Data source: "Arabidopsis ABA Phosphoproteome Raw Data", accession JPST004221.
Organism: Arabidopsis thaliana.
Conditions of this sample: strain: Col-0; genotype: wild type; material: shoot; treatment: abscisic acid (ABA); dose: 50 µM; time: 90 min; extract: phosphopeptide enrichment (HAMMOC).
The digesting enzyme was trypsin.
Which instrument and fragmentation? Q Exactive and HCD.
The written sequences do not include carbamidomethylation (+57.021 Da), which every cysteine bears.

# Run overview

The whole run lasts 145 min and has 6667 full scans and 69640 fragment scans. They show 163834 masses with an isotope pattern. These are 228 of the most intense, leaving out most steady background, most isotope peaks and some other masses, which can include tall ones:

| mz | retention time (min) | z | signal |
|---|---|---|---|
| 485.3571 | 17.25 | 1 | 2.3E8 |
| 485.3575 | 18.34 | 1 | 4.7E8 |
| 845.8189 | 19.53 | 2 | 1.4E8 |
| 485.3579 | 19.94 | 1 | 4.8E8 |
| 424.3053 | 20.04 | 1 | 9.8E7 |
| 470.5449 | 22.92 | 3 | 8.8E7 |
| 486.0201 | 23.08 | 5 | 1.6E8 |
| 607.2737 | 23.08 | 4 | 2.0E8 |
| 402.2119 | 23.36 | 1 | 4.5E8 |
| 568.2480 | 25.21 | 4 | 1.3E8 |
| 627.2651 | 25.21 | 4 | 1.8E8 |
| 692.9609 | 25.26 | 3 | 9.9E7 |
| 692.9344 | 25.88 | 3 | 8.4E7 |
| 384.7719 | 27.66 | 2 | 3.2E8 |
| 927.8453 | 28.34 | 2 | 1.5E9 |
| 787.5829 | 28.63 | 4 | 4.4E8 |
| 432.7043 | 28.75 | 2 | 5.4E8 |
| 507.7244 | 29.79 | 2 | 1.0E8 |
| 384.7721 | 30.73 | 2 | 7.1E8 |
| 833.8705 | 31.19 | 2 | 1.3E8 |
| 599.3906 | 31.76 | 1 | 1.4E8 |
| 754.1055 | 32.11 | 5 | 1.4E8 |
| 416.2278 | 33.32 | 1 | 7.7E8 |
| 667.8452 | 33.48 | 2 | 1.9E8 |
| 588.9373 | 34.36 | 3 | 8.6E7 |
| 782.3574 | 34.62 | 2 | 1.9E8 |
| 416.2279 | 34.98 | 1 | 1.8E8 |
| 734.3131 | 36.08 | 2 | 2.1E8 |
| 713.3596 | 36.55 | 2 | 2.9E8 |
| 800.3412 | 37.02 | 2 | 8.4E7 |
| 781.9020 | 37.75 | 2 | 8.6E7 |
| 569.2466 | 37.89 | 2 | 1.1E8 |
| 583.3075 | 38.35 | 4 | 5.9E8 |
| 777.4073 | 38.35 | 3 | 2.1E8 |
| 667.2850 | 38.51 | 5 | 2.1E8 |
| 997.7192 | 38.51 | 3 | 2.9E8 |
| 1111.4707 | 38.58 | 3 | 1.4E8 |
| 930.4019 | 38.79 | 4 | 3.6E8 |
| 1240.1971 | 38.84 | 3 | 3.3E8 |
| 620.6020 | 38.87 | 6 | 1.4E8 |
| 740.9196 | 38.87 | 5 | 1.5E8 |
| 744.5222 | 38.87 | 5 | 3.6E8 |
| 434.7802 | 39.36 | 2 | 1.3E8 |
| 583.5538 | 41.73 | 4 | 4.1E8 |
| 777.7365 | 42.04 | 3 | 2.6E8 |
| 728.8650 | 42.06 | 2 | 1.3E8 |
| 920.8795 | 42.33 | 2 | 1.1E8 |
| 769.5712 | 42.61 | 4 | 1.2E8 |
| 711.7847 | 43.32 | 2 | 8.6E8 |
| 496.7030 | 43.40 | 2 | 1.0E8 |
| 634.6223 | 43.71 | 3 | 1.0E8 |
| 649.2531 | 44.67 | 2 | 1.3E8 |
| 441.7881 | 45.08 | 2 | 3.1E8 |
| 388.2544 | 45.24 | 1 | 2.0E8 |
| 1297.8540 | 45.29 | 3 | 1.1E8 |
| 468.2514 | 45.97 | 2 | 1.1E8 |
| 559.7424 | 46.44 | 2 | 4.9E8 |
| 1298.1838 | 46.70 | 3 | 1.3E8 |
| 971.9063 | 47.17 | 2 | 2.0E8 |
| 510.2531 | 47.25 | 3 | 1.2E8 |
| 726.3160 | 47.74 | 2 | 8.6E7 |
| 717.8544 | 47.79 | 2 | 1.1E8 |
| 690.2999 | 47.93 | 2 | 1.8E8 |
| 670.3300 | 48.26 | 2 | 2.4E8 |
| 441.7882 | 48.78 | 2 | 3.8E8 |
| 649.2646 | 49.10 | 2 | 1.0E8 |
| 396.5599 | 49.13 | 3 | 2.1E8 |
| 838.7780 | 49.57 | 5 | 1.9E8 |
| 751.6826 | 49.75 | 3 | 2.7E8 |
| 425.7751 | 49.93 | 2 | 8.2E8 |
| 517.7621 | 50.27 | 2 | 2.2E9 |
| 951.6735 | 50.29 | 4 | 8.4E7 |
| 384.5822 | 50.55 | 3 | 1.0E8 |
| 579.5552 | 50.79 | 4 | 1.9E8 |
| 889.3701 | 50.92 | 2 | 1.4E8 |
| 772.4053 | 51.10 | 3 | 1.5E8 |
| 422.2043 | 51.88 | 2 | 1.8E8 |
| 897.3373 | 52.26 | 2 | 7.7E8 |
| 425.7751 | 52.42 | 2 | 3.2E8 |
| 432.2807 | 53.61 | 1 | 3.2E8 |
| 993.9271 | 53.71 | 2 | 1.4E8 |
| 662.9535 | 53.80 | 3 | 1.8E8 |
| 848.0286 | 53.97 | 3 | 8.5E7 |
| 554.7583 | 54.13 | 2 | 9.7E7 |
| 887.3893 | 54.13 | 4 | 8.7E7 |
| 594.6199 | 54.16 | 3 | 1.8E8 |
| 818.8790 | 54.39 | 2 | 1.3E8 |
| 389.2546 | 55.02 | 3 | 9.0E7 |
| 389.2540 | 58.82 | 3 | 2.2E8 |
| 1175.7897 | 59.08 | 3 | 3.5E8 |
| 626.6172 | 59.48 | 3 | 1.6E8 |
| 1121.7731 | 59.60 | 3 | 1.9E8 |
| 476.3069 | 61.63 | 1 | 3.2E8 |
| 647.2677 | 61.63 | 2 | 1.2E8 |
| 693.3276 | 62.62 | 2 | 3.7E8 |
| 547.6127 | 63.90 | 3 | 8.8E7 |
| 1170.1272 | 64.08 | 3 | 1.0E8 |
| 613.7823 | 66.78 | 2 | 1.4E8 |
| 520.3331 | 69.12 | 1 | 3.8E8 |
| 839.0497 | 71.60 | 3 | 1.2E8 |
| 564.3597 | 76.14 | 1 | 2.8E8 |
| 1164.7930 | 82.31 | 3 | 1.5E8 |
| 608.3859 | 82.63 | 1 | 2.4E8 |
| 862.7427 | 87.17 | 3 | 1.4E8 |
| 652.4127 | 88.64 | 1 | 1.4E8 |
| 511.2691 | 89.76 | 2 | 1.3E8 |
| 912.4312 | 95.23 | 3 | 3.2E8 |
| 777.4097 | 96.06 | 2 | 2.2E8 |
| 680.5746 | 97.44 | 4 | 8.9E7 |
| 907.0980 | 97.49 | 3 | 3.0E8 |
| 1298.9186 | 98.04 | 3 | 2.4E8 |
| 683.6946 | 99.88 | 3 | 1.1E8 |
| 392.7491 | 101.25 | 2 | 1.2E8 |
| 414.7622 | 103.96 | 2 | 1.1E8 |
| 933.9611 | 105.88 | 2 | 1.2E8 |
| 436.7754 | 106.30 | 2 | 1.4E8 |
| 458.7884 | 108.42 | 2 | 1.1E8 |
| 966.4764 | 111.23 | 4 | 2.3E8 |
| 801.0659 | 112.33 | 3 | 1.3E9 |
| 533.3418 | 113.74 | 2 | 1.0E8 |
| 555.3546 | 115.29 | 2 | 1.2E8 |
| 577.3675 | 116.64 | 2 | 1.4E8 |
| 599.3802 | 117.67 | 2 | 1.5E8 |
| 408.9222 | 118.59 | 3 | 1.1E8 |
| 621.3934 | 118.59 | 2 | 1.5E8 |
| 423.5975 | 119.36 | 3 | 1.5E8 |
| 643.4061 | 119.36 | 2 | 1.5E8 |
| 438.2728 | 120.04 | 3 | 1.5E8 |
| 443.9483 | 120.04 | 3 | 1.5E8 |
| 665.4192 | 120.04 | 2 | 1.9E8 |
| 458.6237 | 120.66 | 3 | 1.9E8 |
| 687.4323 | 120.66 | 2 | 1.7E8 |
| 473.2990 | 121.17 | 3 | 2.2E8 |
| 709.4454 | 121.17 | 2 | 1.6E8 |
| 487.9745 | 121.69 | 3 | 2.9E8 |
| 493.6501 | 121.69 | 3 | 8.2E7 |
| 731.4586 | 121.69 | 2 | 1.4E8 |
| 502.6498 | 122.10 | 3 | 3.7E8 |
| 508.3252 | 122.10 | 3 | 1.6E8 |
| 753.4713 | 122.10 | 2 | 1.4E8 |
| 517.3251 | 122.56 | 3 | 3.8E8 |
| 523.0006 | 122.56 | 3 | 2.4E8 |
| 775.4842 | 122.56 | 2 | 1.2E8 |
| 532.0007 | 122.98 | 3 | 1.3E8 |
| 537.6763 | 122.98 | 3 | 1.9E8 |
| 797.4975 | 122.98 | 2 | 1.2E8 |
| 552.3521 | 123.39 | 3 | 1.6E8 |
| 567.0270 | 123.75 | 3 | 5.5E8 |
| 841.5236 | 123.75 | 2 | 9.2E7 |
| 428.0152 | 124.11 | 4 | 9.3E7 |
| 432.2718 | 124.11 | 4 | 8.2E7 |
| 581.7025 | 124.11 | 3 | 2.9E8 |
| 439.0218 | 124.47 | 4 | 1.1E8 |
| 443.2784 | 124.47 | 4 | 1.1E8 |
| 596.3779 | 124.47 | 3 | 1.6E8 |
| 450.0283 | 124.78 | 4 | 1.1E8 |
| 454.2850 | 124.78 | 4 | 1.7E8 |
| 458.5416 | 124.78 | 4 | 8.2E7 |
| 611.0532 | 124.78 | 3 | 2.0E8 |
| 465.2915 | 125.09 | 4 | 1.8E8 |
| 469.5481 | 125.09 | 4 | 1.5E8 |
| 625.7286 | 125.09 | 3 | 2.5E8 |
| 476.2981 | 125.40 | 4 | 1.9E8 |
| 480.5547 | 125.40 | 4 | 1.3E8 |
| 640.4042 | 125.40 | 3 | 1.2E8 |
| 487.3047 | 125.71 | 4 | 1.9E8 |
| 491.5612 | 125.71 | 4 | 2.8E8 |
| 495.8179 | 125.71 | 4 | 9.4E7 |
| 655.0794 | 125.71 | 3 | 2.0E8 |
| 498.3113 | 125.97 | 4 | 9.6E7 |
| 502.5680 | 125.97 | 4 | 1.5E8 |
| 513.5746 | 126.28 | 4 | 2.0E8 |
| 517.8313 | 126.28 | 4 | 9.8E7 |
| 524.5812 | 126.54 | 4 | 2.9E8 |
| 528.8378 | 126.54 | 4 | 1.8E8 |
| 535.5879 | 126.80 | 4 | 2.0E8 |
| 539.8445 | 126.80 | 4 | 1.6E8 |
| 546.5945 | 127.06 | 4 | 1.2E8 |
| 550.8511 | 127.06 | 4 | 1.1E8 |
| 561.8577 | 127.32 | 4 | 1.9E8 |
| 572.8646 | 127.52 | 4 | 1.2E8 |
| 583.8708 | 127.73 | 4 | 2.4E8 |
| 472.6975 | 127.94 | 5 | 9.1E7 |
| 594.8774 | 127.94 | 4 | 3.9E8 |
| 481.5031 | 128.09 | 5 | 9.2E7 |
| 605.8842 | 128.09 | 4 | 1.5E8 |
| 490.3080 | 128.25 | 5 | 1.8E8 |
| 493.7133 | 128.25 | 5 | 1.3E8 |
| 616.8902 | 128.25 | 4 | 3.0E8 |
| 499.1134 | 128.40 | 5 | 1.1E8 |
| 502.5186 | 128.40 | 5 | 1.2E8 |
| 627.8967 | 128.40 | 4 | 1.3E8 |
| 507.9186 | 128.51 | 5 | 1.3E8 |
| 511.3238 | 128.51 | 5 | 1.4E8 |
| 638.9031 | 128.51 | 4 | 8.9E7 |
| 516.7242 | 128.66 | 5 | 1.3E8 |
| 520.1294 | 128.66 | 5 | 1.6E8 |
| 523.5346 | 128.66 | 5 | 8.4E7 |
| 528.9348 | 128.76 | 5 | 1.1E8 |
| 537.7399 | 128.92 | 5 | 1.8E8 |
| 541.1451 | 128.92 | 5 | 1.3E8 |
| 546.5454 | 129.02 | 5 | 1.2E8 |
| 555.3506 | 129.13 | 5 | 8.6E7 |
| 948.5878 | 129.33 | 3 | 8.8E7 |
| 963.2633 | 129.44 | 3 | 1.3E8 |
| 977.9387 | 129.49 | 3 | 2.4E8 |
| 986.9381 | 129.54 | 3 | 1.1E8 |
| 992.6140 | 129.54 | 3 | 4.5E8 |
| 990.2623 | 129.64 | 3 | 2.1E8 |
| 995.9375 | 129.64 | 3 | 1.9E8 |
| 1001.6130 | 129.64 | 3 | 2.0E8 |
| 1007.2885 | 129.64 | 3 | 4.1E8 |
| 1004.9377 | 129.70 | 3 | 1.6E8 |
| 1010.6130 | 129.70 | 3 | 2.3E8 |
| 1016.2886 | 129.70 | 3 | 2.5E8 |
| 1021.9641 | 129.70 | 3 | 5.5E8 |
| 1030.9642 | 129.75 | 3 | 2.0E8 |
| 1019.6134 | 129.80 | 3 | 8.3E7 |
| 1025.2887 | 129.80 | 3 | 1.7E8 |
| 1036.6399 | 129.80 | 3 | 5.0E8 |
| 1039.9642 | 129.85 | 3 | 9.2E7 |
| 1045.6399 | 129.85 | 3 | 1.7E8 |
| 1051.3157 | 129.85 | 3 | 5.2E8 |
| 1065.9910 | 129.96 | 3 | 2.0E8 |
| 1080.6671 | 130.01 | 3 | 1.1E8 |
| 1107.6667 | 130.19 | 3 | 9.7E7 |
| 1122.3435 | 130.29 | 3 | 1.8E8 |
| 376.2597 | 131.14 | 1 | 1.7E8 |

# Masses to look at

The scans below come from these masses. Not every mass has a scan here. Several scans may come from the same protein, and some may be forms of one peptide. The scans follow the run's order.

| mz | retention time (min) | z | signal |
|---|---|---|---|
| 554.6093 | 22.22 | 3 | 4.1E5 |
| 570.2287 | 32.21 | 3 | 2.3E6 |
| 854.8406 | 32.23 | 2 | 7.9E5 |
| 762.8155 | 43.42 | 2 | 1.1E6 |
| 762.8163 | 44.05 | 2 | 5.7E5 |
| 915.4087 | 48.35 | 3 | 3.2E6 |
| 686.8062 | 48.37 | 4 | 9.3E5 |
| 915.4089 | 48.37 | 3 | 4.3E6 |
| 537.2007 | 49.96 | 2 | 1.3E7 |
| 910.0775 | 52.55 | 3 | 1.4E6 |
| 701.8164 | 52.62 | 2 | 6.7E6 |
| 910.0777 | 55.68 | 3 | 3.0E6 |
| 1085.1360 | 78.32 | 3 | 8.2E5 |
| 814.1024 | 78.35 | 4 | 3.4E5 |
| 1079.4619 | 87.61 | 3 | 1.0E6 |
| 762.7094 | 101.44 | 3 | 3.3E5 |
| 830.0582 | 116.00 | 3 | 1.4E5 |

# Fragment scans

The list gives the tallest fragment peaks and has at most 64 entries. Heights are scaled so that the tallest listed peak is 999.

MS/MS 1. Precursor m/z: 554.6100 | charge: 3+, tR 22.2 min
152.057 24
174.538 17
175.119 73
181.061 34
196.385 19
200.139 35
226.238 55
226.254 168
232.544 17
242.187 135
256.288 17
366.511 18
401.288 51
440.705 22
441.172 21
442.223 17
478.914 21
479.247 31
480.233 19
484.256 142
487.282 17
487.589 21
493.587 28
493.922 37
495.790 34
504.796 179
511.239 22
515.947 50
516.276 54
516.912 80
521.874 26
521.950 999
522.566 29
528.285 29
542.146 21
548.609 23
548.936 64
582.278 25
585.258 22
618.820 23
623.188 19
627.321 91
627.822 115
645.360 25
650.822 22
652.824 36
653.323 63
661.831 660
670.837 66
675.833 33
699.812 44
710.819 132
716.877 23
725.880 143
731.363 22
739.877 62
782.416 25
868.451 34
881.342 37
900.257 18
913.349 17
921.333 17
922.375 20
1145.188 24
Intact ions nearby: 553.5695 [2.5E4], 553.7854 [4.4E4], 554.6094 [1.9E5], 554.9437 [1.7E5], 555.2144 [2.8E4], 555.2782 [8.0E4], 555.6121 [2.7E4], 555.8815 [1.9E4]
Likeliest peptide: LKS(+79.97)SNNRHEDLLR
Probability correct: 0.95
Close rivals: nothing close
From: Phototropin-2 (PHOT2, P93025)
Matched peaks: parent-H3PO4³⁺ 521.950 | y11-H3PO4²⁺ 661.831 | y12-H3PO4²⁺ 725.880 | b2 242.187 | y11²⁺ 710.819 | y10²⁺ isotope 627.822 | y10²⁺ 627.321 | y12³⁺ 516.912 | y1 175.119 | parent-NH3³⁺ 548.936 | y3 401.288 | y6 782.416 | y5 645.360 | b10-H3PO4²⁺ 582.278 | parent-H2O³⁺ 548.609 | b7²⁺ 440.705

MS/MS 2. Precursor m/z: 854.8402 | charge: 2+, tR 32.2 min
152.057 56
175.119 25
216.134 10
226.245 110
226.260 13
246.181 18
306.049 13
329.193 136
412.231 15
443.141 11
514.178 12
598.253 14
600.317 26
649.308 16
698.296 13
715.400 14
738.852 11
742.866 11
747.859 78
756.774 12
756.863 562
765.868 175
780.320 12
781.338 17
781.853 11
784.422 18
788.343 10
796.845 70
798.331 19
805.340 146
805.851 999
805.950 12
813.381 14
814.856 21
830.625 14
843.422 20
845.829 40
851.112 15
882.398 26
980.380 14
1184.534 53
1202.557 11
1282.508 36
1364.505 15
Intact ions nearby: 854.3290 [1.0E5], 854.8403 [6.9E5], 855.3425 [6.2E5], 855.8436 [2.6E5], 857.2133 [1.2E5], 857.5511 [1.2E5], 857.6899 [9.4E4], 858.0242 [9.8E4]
Likeliest peptide: (-17.03)-QSDEASKS(+79.97)FRT(+79.97)PGR
Probability correct: 0.95
Close rivals: nothing close
From: Phototropin-2 (PHOT2, P93025)
Matched peaks: parent-H3PO4²⁺ 805.851 | y3 329.193 | parent-H2O²⁺ 845.829 | b11-H3PO4 1282.508 | y7-H3PO4 882.398 | y1 175.119 | b8-H3PO4 798.331 | y11-H3PO4²⁺ 649.308 | y4-H3PO4 412.231 | y6 813.381 | y6-H3PO4 715.400 | y7 980.380 | y9²⁺ 598.253 | y11²⁺ 698.296 | b5 514.178 | b4 443.141 | int(SK) 216.134

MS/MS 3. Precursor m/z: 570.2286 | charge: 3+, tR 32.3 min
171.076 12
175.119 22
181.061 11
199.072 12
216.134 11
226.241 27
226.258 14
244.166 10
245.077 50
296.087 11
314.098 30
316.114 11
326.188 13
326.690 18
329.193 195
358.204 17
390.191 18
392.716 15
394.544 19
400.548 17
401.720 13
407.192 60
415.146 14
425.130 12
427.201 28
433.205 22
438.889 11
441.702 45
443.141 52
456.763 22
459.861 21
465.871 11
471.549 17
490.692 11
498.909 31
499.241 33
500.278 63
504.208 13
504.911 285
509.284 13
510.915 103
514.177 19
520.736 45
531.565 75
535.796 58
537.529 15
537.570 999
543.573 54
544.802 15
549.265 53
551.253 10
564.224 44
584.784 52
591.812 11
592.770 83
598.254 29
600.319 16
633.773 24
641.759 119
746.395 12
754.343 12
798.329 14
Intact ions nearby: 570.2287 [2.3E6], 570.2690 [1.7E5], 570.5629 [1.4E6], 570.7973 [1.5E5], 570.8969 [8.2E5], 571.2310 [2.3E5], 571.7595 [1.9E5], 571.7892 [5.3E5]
The same neutral mass as scan 2, in a different charge state and at about the same time. Shared peaks include scan 2's b4, b5, y1, y3 and y9²⁺.
Likeliest peptide: (-17.03)-QSDEASKS(+79.97)FRT(+79.97)PGR
Probability correct: 0.90
Close rivals: (-17.03)-QSDEAS(+79.97)KSFRT(+79.97)PGR (prob. 0.05)
The site of the modification is ambiguous.
From: Phototropin-2 (PHOT2, P93025)
Matched peaks, assuming the first: parent-H3PO4³⁺ 537.570 | y3 329.193 | b11-H3PO4²⁺ 641.759 | y6²⁺ 407.192 | y9-H3PO4²⁺ 549.265 | b4 443.141 | y10-H3PO4²⁺ 584.784 | int(DE) 245.077 | y7-H3PO4²⁺ 441.702 | parent-H2O³⁺ 564.224 | b3 314.098 | y9²⁺ 598.254 | y10²⁺ 633.773 | y1 175.119 | b5 514.177 | y6-H3PO4²⁺ 358.204 | a4 415.146 | b8-H3PO4 798.329 | y12³⁺ 504.208 | b4-H2O 425.130 | b2 199.072 | a2 171.076 | int(SK) 216.134 | b3-H2O 296.087 | b2-H2O 181.061 | y7²⁺ 490.692 | int(DEA) 316.114 | b10-H3PO4²⁺ 551.253

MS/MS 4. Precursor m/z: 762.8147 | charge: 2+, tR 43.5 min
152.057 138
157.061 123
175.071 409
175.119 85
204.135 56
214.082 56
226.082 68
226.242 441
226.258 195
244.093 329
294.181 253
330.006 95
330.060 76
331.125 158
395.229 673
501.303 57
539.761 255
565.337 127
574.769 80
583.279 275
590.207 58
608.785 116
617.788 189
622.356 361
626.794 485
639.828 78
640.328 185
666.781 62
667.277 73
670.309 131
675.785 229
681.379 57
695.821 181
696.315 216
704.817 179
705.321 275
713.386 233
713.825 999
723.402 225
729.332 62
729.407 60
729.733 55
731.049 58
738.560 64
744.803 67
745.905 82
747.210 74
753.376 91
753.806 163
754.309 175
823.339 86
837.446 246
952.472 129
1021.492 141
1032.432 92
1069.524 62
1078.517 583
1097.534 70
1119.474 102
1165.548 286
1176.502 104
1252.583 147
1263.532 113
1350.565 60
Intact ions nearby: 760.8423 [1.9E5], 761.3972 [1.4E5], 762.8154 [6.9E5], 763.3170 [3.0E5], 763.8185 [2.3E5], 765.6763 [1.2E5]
Likeliest peptide: SSSSGS(+79.97)DNTGGITFK
Probability correct: 0.99
Close rivals: nothing close
From: Protein RRC1 (RRC1, Q9C5J3)
Matched peaks: parent-H3PO4²⁺ 713.825 | y3 395.229 | y11-H3PO4 1078.517 | y13-H3PO4²⁺ 626.794 | b2 175.071 | y6 622.356 | b3-H2O 244.093 | y12-H3PO4 1165.548 | y12-H3PO4²⁺ 583.279 | y11-H3PO4²⁺ 539.761 | y2 294.181 | y8 837.446 | y13²⁺ 675.785 | y7 723.402 | parent-NH3²⁺ 754.309 | parent-H2O²⁺ 753.806 | b4-H2O 331.125 | y13-H3PO4 1252.583 | y10-H3PO4 1021.492 | y14-H3PO4²⁺ 670.309 | y9 952.472 | y5 565.337 | b2-H2O 157.061 | y12 1263.532 | y11 1176.502 | y10 1119.474 | b12-H3PO4 1032.432 | y13-NH3²⁺ 667.277 | y13-H2O²⁺ 666.781 | y13 1350.565 | b7-H3PO4 590.207

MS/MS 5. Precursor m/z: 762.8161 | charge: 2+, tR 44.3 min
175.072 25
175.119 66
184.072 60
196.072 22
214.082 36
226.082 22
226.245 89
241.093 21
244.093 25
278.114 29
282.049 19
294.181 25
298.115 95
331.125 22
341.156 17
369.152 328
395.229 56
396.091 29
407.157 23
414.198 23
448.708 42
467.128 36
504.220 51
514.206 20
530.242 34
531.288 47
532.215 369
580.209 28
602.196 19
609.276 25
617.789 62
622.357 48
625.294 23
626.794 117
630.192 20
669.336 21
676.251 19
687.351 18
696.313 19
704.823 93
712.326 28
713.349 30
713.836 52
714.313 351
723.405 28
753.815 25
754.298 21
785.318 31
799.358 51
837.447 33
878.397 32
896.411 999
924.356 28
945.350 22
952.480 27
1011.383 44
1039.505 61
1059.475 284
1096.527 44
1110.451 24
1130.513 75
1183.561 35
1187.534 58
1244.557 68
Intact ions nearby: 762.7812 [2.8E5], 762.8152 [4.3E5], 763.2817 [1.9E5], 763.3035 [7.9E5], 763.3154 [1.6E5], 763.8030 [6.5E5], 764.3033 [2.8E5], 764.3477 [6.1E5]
The same precursor as scan 4. A modification may sit on another residue here, which would move the fragments between the two sites. The peaks in common include that scan's b2, y2, y3, y6, y7, y8 and y9.
Likeliest peptide: SSS(+79.97)SGSDNTGGITFK
Probability correct: 0.80
Close rivals: SSSS(+79.97)GSDNTGGITFK (prob. 0.05)
The site of the modification is ambiguous.
From: Protein RRC1 (RRC1, Q9C5J3)
Matched peaks, assuming the first: y13-H3PO4²⁺ 626.794 | y10 1039.505 | y3 395.229 | y6 622.357 | y11 1096.527 | y12 1183.561 | y8 837.447 | y7 723.405 | y9 952.480 | b2 175.072 | parent-H2O²⁺ 753.815 | b3-H3PO4 244.093 | y2 294.181 | b4-H3PO4 331.125 | parent-NH3²⁺ 754.298

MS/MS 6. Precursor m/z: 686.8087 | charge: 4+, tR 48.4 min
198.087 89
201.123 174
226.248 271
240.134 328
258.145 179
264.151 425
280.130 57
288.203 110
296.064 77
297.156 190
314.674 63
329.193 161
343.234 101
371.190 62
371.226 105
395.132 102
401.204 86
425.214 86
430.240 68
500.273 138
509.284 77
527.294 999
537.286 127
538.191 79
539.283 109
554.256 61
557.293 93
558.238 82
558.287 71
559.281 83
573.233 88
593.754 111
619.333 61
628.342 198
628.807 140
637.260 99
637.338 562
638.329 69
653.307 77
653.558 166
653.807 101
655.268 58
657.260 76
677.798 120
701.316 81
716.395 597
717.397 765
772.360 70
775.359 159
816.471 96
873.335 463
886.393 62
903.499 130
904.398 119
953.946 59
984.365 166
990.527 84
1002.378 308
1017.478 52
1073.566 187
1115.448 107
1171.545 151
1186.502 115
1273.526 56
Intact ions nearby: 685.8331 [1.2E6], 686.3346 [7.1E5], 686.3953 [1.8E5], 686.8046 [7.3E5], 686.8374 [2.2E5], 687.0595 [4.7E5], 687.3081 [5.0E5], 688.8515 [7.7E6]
Likeliest peptide: S(+79.97)QVQESVSNDTM(+15.99)VKPDSSTTPTPGR
Probability correct: 0.90
Close rivals: nothing close
From: Phototropin-2 (PHOT2, P93025)
Matched peaks: y5 527.294 | y5²⁺ 264.151 | y6 628.342 | b3-H3PO4 297.156 | y3 329.193 | b3 395.132 | b2-H3PO4 198.087 | int(TTPT) 401.204 | b4-H3PO4 425.214 | y5-H2O 509.284 | b2 296.064 | y4 430.240 | y6²⁺ 314.674 | b5-H3PO4 554.256 | y18²⁺ 953.946

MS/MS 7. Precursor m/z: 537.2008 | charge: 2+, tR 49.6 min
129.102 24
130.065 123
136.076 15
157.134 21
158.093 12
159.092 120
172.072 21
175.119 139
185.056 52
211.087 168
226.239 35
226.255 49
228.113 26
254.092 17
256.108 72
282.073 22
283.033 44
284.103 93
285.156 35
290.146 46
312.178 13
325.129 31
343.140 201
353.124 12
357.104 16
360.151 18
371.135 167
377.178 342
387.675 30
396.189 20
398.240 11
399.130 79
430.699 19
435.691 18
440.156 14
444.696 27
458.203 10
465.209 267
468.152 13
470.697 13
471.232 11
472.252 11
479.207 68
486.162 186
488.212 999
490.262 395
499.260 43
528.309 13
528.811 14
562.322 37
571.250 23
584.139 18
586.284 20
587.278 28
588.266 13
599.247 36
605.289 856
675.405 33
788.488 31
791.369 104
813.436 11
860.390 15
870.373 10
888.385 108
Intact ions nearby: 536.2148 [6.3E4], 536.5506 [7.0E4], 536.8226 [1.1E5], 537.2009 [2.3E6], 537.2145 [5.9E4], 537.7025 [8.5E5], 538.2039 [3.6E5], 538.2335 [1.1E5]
Likeliest peptide: DS(+79.97)WDLSDR
Probability correct: 0.99
Close rivals: nothing close
From: Phototropin-2 (PHOT2, P93025)
Matched peaks: parent-H3PO4²⁺ 488.212 | y5 605.289 | y4 490.262 | y3 377.178 | b4-H3PO4 486.162 | b3-H3PO4 371.135 | y1 175.119 | Imm-W 159.092 | y6 791.369 | b2-H3PO4 185.056 | y2 290.146 | b2 283.033 | b5-H3PO4 599.247 | y6-NH3²⁺ 387.675 | y5-H2O 587.278 | y6²⁺ 396.189 | y7-H3PO4²⁺ 430.699 | b4 584.139 | y3-NH3 360.151 | y7-H3PO4 860.390 | y5-NH3 588.266 | y1-NH3 158.093 | y4-H2O 472.252

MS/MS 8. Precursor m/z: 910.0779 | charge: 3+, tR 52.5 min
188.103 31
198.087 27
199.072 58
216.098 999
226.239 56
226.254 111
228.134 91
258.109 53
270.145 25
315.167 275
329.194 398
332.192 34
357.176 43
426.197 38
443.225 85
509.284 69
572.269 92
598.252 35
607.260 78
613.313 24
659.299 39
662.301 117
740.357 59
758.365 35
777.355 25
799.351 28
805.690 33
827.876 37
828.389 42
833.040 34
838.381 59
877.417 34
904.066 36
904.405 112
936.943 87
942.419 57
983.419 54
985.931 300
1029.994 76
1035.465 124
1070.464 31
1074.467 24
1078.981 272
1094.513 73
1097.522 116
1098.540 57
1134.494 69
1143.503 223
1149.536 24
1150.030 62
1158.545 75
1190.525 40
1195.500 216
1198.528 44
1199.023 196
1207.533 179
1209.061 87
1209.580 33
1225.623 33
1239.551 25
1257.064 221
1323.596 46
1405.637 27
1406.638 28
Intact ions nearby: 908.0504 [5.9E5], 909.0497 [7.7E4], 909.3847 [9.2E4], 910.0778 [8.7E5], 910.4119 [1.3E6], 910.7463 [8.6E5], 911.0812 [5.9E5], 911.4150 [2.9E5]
Likeliest peptide: SQVQESVSNDTMVKPDSSTTPT(+79.97)PGR
Probability correct: 0.95
Close rivals: nothing close
From: Phototropin-2 (PHOT2, P93025)
Matched peaks: b2 216.098 | y3 329.194 | y18²⁺ 985.931 | b3 315.167 | y20²⁺ 1078.981 | y21²⁺ 1143.503 | y23²⁺ 1257.064 | y11 1195.500 | y22-NH3²⁺ 1199.023 | y22²⁺ 1207.533 | y19²⁺ 1035.465 | y12²⁺ 662.301 | y11-H3PO4 1097.522 | parent-NH3³⁺ 904.405 | b5 572.269 | int(QV) 228.134 | y18-H3PO4²⁺ 936.943 | b4 443.225 | y5 607.260 | y20-H3PO4²⁺ 1029.994 | y22-H3PO4²⁺ 1158.545 | y21-H3PO4²⁺ 1094.513 | y21-H2O²⁺ 1134.494 | y5-H3PO4 509.284 | y23³⁺ 838.381 | b7-H2O 740.357 | b2-NH3 199.072 | y17²⁺ 942.419 | y9 983.419 | int(QE) 258.109 | y12 1323.596 | y22-H2O²⁺ 1198.528 | int(VQE) 357.176 | b6 659.299 | b4-NH3 426.197 | y15²⁺ 827.876 | parent-H2O³⁺ 904.066 | y11²⁺ 598.252 | b7 758.365 | parent-H3PO4³⁺ 877.417 | y12-H3PO4 1225.623 | a2 188.103 | y20-NH3²⁺ 1070.464 | b13 isotope 1406.638 | b13 1405.637 | b2-H2O 198.087 | y14²⁺ 777.355 | y12-H3PO4²⁺ 613.313 | b10 1074.467

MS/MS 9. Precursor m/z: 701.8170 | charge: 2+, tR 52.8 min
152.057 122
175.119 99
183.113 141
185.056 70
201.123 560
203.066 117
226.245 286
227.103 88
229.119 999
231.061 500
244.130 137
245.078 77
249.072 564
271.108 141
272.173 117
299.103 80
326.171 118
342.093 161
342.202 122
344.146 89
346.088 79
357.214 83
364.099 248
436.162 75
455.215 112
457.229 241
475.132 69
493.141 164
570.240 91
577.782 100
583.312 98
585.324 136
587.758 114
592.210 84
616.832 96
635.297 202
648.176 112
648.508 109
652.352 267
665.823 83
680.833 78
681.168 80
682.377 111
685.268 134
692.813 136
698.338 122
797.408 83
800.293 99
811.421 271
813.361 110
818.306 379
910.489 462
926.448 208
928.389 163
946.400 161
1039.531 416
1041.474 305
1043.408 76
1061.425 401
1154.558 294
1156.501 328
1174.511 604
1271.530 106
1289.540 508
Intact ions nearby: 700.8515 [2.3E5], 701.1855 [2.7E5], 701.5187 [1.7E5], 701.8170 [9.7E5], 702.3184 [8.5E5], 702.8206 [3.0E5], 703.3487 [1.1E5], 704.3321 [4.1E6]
Likeliest peptide: unknown

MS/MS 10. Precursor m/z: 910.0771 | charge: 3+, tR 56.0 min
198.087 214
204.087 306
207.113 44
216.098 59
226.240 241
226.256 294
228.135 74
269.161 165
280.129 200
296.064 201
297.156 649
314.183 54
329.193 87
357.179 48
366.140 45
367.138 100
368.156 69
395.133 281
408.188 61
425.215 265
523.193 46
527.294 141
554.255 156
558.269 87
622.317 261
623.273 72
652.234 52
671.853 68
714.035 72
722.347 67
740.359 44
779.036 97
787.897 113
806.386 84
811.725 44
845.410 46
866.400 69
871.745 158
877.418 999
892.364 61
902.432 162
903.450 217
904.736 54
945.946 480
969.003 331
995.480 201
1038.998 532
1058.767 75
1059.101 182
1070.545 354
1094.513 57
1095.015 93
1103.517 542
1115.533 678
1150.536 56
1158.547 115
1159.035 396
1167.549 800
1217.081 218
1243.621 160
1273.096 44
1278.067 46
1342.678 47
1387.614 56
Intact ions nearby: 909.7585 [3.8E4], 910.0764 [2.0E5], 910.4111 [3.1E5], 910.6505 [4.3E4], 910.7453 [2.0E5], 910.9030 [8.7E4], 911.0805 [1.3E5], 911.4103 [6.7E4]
Against scan 6, this peptide measures about 16.00 Da lighter. Recurring here: scan 6's b2, b3, y3 and y5. Shifted by that mass, divided by the ion's charge: scan 6's y18²⁺ to 945.946.
Likeliest peptide: S(+79.97)QVQESVSNDTMVKPDSSTTPTPGR
Probability correct: 0.99
Close rivals: nothing close
From: Phototropin-2 (PHOT2, P93025)
Matched peaks: parent-H3PO4³⁺ 877.418 | y22²⁺ 1167.549 | y11 1115.533 | b3-H3PO4 297.156 | y21²⁺ 1103.517 | y20²⁺ 1038.998 | y18²⁺ 945.946 | y22-NH3²⁺ 1159.035 | b3 395.133 | b4-H3PO4 425.215 | y12²⁺ 622.317 | y23²⁺ 1217.081 | y9 903.450 | b2-H3PO4 198.087 | y19²⁺ 995.480 | b2 296.064 | y17²⁺ 902.432 | y12 1243.621 | b5-H3PO4 554.255 | y5 527.294 | y22-H2O²⁺ 1158.547 | y15²⁺ 787.897 | a3 367.138 | y21-NH3²⁺ 1095.015 | y3 329.193 | y11²⁺ 558.269 | int(QV) 228.135 | y13²⁺ 671.853 | y21-H2O²⁺ 1094.513 | b13-H3PO4 1387.614 | b5 652.234 | int(VQE) 357.179 | b4 523.193 | y16²⁺ 845.410 | b7-H3PO4 740.359 | y23³⁺ 811.725 | y4-NH3²⁺ 207.113

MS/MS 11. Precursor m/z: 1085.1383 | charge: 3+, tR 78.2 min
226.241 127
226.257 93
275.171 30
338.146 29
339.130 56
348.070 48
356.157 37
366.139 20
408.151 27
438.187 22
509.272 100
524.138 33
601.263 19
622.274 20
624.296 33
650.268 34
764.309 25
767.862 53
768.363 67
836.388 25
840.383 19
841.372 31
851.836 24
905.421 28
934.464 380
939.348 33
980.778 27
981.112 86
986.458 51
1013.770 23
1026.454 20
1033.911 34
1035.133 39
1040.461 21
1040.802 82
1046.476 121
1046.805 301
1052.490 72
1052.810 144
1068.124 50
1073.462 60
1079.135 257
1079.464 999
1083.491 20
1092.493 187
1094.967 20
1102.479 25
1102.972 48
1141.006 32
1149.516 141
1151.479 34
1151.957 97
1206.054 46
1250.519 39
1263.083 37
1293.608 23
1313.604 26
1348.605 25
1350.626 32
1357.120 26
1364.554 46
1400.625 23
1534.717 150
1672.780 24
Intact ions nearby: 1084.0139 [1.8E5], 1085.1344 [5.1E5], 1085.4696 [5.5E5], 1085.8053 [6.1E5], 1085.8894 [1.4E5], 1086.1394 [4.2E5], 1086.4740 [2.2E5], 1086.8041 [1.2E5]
Likeliest peptide: QS(+79.97)SASSTNINPDYHHPSGPFDPNVDSFGAK
Probability correct: 0.50
Close rivals: QSS(+79.97)ASSTNINPDYHHPSGPFDPNVDSFGAK (prob. 0.40); QSSAS(+79.97)STNINPDYHHPSGPFDPNVDSFGAK (prob. 0.05)
The site of the modification is ambiguous.
From: Flowering time control protein FY (FY, Q6NLV4)
Matched peaks, assuming the first: parent-NH3³⁺ 1079.464 | y9 934.464 | parent-H2O³⁺ 1079.135 | y20²⁺ 1092.493 | y15 1534.717 | y21²⁺ 1149.516 | y5 509.272 | b21-NH3²⁺ 1151.957 | y15²⁺ isotope 768.363 | y15²⁺ 767.862 | y18²⁺ 986.458 | b25-NH3²⁺ 1364.554 | y22²⁺ 1206.054 | y23²⁺ 1263.083 | b4-H3PO4 356.157 | int(PDYHH) 650.268 | b21-H2O²⁺ 1151.479 | b5-NH3 524.138 | y6 624.296 | b9-NH3 939.348 | y13 1350.626 | y21-NH3²⁺ 1141.006 | y3 275.171 | y25²⁺ 1357.120 | y24²⁺ 1313.604 | y16²⁺ 836.388 | y25-NH3²⁺ 1348.605 | b15-NH3²⁺ 851.836 | y26²⁺ 1400.625 | y12 1293.608 | int(YHH) 438.187 | y20-H2O²⁺ 1083.491 | int(PSGPFD) 601.263

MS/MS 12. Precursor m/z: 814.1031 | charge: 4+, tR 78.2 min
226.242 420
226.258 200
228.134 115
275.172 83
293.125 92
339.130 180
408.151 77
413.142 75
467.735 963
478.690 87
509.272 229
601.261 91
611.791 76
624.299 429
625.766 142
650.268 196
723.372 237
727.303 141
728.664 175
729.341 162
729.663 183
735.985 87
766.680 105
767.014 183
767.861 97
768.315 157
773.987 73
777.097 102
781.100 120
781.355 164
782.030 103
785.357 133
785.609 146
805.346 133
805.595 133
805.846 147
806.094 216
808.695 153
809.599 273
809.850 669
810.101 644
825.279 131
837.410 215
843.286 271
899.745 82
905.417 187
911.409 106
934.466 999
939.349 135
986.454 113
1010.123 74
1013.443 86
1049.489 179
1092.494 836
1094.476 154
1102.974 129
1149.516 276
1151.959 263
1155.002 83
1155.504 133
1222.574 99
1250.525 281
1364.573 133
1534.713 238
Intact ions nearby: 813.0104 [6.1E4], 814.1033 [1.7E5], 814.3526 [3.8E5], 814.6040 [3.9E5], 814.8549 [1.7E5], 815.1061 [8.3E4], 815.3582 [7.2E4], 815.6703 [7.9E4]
Likeliest peptide: QSSAS(+79.97)STNINPDYHHPSGPFDPNVDSFGAK
Probability correct: 0.25
Close rivals: QSS(+79.97)ASSTNINPDYHHPSGPFDPNVDSFGAK (prob. 0.20); QS(+79.97)SASSTNINPDYHHPSGPFDPNVDSFGAK (prob. 0.20); QSSASS(+79.97)TNINPDYHHPSGPFDPNVDSFGAK (prob. 0.20)
The site of the modification is ambiguous.
From: Flowering time control protein FY (FY, Q6NLV4)
Matched peaks, assuming the first: y9 934.466 | y9²⁺ 467.735 | y20²⁺ 1092.494 | parent-NH3⁴⁺ 809.850 | parent-NH3⁴⁺ isotope 810.101 | y6 624.299 | y21²⁺ 1149.516 | parent-H2O⁴⁺ 809.599 | b8 843.286 | b21-NH3²⁺ 1151.959 | y15 1534.713 | y7 723.372 | y5 509.272 | y8 837.410 | int(PDYHH) 650.268 | y21³⁺ isotope 767.014 | y10 1049.489 | y20³⁺ 728.664 | b9-NH3 939.349 | b8-H2O 825.279 | int(NI) 228.134 | y18²⁺ 986.454 | y21³⁺ 766.680 | y15²⁺ 767.861 | int(PSGPFD) 601.261 | y28³⁺ 1013.443 | y3 275.172 | b21³⁺ 773.987

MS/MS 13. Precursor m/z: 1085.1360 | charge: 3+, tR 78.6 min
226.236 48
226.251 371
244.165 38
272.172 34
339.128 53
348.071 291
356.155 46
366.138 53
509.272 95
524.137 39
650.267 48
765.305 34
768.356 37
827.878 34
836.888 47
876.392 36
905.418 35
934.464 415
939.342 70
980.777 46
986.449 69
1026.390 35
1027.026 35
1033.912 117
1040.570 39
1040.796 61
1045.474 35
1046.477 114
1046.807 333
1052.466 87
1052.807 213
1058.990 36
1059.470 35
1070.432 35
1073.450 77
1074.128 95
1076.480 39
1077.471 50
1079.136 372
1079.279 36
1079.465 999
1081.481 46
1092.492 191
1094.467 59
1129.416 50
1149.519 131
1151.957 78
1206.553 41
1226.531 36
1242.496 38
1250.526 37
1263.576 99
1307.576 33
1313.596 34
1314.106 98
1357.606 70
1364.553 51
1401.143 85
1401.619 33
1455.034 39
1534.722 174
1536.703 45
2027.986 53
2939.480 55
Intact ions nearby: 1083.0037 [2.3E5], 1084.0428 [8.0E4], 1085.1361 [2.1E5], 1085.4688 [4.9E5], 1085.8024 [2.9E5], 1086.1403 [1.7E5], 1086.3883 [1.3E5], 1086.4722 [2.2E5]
Likeliest peptide: QSS(+79.97)ASSTNINPDYHHPSGPFDPNVDSFGAK
Probability correct: 0.35
Close rivals: QS(+79.97)SASSTNINPDYHHPSGPFDPNVDSFGAK (prob. 0.35); QSSAS(+79.97)STNINPDYHHPSGPFDPNVDSFGAK (prob. 0.15)
The site of the modification is ambiguous.
From: Flowering time control protein FY (FY, Q6NLV4)
Matched peaks, assuming the first: parent-NH3³⁺ 1079.465 | y9 934.464 | parent-H2O³⁺ 1079.136 | parent-H3PO4³⁺ isotope 1052.807 | y20²⁺ 1092.492 | y15 1534.722 | y21²⁺ 1149.519 | y24²⁺ isotope 1314.106 | y5 509.272 | parent-H3PO4³⁺ 1052.466 | b21-NH3²⁺ 1151.957 | b9-NH3 939.342 | y18²⁺ 986.449 | b25-NH3²⁺ 1364.553 | int(PDYHH) 650.267 | b4-H3PO4 356.155 | b5-NH3 524.137 | b10 1070.432 | y16-NH3²⁺ 827.878 | y24²⁺ 1313.596

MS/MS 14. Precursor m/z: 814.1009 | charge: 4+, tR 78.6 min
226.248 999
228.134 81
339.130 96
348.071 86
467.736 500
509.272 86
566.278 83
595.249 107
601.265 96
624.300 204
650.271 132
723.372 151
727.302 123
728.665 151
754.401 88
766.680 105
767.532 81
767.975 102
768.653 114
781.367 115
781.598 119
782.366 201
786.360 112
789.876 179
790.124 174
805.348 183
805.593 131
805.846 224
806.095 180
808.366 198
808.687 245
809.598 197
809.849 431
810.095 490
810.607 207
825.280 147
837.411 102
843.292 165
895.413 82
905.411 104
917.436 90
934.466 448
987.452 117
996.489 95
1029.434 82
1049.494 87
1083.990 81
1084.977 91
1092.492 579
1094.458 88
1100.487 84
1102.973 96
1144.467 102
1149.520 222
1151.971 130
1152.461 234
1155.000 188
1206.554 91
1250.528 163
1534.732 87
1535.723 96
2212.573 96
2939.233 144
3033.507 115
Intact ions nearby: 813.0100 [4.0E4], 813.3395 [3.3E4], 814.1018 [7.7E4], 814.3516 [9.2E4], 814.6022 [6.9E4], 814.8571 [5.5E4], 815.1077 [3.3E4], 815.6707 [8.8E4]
Likeliest peptide: QSSAS(+79.97)STNINPDYHHPSGPFDPNVDSFGAK
Probability correct: 0.25
Close rivals: QSS(+79.97)ASSTNINPDYHHPSGPFDPNVDSFGAK (prob. 0.20); QS(+79.97)SASSTNINPDYHHPSGPFDPNVDSFGAK (prob. 0.20); QSSASS(+79.97)TNINPDYHHPSGPFDPNVDSFGAK (prob. 0.20)
The site of the modification is ambiguous.
From: Flowering time control protein FY (FY, Q6NLV4)
Matched peaks, assuming the first: y20²⁺ 1092.492 | y9²⁺ 467.736 | parent-NH3⁴⁺ isotope 810.095 | y9 934.466 | parent-NH3⁴⁺ 809.849 | y21²⁺ 1149.520 | y6 624.300 | parent-H2O⁴⁺ 809.598 | b8 843.292 | y7 723.372 | y20³⁺ 728.665 | b8-H2O 825.280 | int(PDYHH) 650.271 | b21-NH3²⁺ 1151.971 | y21³⁺ 766.680 | y8 837.411 | b20²⁺ 1102.973 | y15 isotope 1535.723 | int(PSGPFD) 601.265 | y9-NH3 917.436 | b20-NH3²⁺ 1094.458 | y15 1534.732 | y10 1049.494 | y5 509.272 | b19²⁺ 1029.434 | y20-NH3²⁺ 1083.990

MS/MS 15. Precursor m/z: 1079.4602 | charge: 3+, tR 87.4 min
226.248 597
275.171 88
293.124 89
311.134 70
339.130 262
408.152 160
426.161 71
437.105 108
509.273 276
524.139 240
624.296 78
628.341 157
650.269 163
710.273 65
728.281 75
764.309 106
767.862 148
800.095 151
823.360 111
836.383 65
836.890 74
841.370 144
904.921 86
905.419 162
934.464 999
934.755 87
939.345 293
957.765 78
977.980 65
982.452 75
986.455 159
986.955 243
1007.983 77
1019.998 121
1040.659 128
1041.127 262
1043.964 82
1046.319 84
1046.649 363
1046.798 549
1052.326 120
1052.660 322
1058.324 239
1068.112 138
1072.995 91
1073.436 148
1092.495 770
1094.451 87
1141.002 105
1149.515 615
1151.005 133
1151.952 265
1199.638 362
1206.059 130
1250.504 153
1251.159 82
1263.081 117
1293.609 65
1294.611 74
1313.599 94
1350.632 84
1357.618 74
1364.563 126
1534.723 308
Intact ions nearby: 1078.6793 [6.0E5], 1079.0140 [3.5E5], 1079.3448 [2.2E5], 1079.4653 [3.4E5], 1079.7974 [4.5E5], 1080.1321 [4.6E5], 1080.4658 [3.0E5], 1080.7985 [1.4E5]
Likeliest peptide: (-17.03)-QS(+79.97)SASSTNINPDYHHPSGPFDPNVDSFGAK
Probability correct: 0.50
Close rivals: (-17.03)-QSS(+79.97)ASSTNINPDYHHPSGPFDPNVDSFGAK (prob. 0.45)
The site of the modification is ambiguous.
From: Flowering time control protein FY (FY, Q6NLV4)
Matched peaks, assuming the first: y9 934.464 | y20²⁺ 1092.495 | y21²⁺ 1149.515 | parent-H3PO4³⁺ 1046.798 | y15 1534.723 | b9 939.345 | y5 509.273 | b21²⁺ 1151.952 | b4-H3PO4 339.130 | y18²⁺ isotope 986.955 | b5 524.139 | int(PDYHH) 650.269 | y17²⁺ isotope 905.419 | y18²⁺ 986.455 | y15²⁺ 767.862 | b9-H3PO4 841.370 | y22²⁺ 1206.059 | b25²⁺ 1364.563 | y23²⁺ 1263.081 | b4 437.105 | y21-NH3²⁺ 1141.002 | y24²⁺ 1313.599 | y3 275.171 | b20²⁺ 1094.451 | y17²⁺ 904.921 | y13 1350.632 | y19²⁺ 1043.964 | y27³⁺ 957.765 | y6 624.296 | b8-H3PO4 728.281 | y12 isotope 1294.611 | y16²⁺ isotope 836.890 | b5-H3PO4 426.161 | y12 1293.609 | y16²⁺ 836.383

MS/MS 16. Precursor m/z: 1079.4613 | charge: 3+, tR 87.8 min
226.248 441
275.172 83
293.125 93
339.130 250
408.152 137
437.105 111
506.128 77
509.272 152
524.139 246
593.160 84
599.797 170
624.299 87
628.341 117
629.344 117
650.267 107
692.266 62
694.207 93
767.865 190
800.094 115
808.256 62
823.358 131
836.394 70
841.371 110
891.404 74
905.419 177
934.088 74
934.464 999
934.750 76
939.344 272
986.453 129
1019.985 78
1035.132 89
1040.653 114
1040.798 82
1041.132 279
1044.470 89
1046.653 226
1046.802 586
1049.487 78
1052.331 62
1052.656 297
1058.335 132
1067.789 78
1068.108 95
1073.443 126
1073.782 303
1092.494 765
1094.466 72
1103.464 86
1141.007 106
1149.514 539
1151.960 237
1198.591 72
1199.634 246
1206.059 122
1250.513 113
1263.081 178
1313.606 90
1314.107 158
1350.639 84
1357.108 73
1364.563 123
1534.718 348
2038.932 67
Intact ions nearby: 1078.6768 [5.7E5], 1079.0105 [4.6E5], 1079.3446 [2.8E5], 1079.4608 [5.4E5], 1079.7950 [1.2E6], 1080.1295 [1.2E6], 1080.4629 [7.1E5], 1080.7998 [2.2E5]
Likeliest peptide: (-17.03)-QS(+79.97)SASSTNINPDYHHPSGPFDPNVDSFGAK
Probability correct: 0.50
Close rivals: (-17.03)-QSS(+79.97)ASSTNINPDYHHPSGPFDPNVDSFGAK (prob. 0.45)
The site of the modification is ambiguous.
From: Flowering time control protein FY (FY, Q6NLV4)
Matched peaks, assuming the first: y9 934.464 | y20²⁺ 1092.494 | parent-H3PO4³⁺ 1046.802 | y21²⁺ 1149.514 | y15 1534.718 | parent-NH3³⁺ 1073.782 | b9 939.344 | b4-H3PO4 339.130 | b5 524.139 | b21²⁺ 1151.960 | y15²⁺ 767.865 | y23²⁺ 1263.081 | y24²⁺ isotope 1314.107 | y5 509.272 | y18²⁺ 986.453 | b25²⁺ 1364.563 | y22²⁺ 1206.059 | b4 437.105 | b9-H3PO4 841.371 | int(PDYHH) 650.267 | y21-NH3²⁺ 1141.007 | b7-H2O 694.207 | y24²⁺ 1313.606 | y6 624.299 | y13 1350.639 | b6-H2O 593.160 | y3 275.172 | y10 1049.487 | b5-H2O 506.128 | y25²⁺ 1357.108 | y16²⁺ 836.394 | b8-H2O 808.256

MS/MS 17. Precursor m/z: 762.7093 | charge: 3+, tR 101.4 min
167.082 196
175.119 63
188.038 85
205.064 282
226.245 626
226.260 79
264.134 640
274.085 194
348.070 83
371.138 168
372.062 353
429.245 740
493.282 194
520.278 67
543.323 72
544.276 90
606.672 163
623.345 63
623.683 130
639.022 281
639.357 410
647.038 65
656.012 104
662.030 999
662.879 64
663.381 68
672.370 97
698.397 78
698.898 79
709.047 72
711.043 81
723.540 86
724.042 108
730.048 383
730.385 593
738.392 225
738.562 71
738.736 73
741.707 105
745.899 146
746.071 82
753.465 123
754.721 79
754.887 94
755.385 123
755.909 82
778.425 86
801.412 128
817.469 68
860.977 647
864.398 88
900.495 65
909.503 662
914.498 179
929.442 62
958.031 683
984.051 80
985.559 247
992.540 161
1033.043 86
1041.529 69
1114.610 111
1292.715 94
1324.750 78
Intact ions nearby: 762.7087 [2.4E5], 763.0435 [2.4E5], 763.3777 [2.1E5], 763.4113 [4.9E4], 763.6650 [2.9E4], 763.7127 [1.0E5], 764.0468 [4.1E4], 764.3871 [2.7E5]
Likeliest peptide: GM(+15.99)S(+79.97)PPPLDAPLSIIEKDPNAK
Probability correct: 0.99
Close rivals: nothing close
From: Phototropin-2 (PHOT2, P93025)
Matched peaks: y4 429.245 | y18²⁺ 958.031 | y17²⁺ 909.503 | y16²⁺ 860.977 | parent-H3PO4³⁺ isotope 730.385 | y18³⁺ isotope 639.357 | parent-H3PO4³⁺ 730.048 | b3 372.062 | b2 205.064 | y18³⁺ 639.022 | b3-H3PO4 274.085 | y8 914.498 | b4-H3PO4 371.138 | y19-H3PO4²⁺ 992.540 | y7 801.412 | y10 1114.610 | y6 672.370 | y5 544.276 | b9-H3PO4 864.398 | y14²⁺ 755.909 | y13²⁺ isotope 698.898 | y12 1324.750 | y13²⁺ 698.397 | y19²⁺ 1041.529 | y12²⁺ isotope 663.381 | int(PPPLD) 520.278 | y17-H2O²⁺ 900.495 | y12²⁺ 662.879 | b17²⁺ 929.442

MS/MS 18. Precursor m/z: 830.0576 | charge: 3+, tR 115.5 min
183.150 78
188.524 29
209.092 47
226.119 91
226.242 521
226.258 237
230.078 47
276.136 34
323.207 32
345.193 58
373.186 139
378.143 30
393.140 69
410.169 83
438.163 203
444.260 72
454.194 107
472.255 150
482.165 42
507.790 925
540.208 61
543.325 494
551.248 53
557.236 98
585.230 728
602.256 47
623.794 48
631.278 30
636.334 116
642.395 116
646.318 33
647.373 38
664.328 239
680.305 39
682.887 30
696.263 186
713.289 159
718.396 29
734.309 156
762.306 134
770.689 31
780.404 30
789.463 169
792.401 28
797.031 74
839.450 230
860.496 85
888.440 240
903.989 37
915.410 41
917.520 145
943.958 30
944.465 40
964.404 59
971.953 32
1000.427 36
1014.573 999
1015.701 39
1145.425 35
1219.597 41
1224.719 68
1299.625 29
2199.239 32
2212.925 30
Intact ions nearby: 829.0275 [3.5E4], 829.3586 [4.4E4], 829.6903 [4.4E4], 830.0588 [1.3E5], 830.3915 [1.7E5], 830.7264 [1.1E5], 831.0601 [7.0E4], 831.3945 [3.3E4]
Likeliest peptide: (-17.03)-QPDNFQPSEAS(+79.97)PIPGAFVPGLTR
Probability correct: 0.99
Close rivals: nothing close
From: Flowering time control protein FY (FY, Q6NLV4)
Matched peaks: y10 1014.573 | y10²⁺ 507.790 | b5 585.230 | y5 543.325 | y17²⁺ 888.440 | y17-H3PO4²⁺ 839.450 | b4 438.163 | b6-NH3 696.263 | y7 789.463 | b6 713.289 | int(PGAFV) 472.255 | y9 917.520 | int(FQP) 373.186 | y6 642.395 | a5 557.236 | int(QP) 226.119 | y8 860.496 | a4 410.169 | y12 1224.719 | b2 209.092 | int(DN) 230.078 | int(PDNFQ) 602.256 | y18-NH3²⁺ isotope 944.465 | y13-H3PO4²⁺ 647.373 | int(FQ) 276.136 | y18-NH3²⁺ 943.958 | int(S(+79.97)PI) 378.143 | y14-H3PO4²⁺ 682.887

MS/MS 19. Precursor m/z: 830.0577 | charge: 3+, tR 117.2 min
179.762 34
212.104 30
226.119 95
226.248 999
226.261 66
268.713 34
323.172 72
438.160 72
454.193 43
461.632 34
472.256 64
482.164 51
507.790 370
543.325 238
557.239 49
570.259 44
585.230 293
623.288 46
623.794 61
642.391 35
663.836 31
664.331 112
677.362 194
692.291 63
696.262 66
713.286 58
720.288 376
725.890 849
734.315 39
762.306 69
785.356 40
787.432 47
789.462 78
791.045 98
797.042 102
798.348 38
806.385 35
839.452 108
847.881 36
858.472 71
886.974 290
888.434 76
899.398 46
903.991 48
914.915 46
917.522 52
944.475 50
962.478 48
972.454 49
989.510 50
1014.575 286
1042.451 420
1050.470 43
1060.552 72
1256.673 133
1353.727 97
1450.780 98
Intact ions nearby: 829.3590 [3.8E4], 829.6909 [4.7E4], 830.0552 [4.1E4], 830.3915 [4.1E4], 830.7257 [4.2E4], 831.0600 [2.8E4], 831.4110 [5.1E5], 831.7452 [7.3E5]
The same precursor as scan 18, but 2 min later. Shared peaks include that scan's b6, y5, y6, y7, y9, y10, y10²⁺ and y17²⁺.
Likeliest peptide: (-17.03)-QPDNFQPSEAS(+79.97)PIPGAFVPGLTR
Probability correct: 0.80
Close rivals: (-17.03)-QPDNFQPS(+79.97)EASPIPGAFVPGLTR (prob. 0.10)
The site of the modification is ambiguous.
From: Flowering time control protein FY (FY, Q6NLV4)
Matched peaks, assuming the first: y10²⁺ 507.790 | b5 585.230 | y10 1014.575 | y5 543.325 | y17-H3PO4²⁺ 839.452 | int(PGA) 226.119 | y7 789.462 | y17²⁺ 888.434 | b4 438.160 | b6-NH3 696.262 | int(PGAFV) 472.256 | b6 713.286 | y9 917.522 | a5 557.239 | y6 642.391

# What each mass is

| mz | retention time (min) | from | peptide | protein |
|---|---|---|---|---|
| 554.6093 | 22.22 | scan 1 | LKS(+79.97)SNNRHEDLLR | PHOT2 |
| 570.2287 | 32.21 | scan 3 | (-17.03)-QSDEASKS(+79.97)FRT(+79.97)PGR (site uncertain) | PHOT2 |
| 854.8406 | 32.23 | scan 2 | (-17.03)-QSDEASKS(+79.97)FRT(+79.97)PGR | PHOT2 |
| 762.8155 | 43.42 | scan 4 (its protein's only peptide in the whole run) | SSSSGS(+79.97)DNTGGITFK | RRC1 (rests on one peptide) |
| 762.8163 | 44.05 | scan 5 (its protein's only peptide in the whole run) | SSS(+79.97)SGSDNTGGITFK (site uncertain) | RRC1 (rests on one peptide) |
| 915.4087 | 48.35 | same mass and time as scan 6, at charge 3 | S(+79.97)QVQESVSNDTM(+15.99)VKPDSSTTPTPGR | PHOT2 |
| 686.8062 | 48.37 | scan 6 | S(+79.97)QVQESVSNDTM(+15.99)VKPDSSTTPTPGR | PHOT2 |
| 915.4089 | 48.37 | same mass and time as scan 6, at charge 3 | S(+79.97)QVQESVSNDTM(+15.99)VKPDSSTTPTPGR | PHOT2 |
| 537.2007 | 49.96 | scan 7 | DS(+79.97)WDLSDR | PHOT2 |
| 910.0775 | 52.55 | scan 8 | SQVQESVSNDTMVKPDSSTTPT(+79.97)PGR | PHOT2 |
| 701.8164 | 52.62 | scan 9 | not assigned | - |
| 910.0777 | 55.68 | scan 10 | S(+79.97)QVQESVSNDTMVKPDSSTTPTPGR | PHOT2 |
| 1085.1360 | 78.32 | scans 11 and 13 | QS(+79.97)SASSTNINPDYHHPSGPFDPNVDSFGAK (site uncertain) | FY |
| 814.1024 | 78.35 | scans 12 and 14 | QSSAS(+79.97)STNINPDYHHPSGPFDPNVDSFGAK (site uncertain) | FY |
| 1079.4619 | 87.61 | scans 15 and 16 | (-17.03)-QS(+79.97)SASSTNINPDYHHPSGPFDPNVDSFGAK (site uncertain) | FY |
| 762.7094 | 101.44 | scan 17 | GM(+15.99)S(+79.97)PPPLDAPLSIIEKDPNAK | PHOT2 |
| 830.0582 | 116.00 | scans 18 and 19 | (-17.03)-QPDNFQPSEAS(+79.97)PIPGAFVPGLTR | FY |

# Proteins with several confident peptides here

- Scans 1, 2, 3, 6, 7, 8, 10 and 17: 5 peptides of Phototropin-2 (PHOT2, P93025). These scans cover residues 284-308, 312-325, 334-346, 363-370 and 874-894 of its 915 residues.
- Scans 11, 12, 13, 14, 15, 16, 18 and 19: 2 peptides of Flowering time control protein FY (FY, Q6NLV4). These scans cover residues 21-50 and 431-453 of its 647 residues.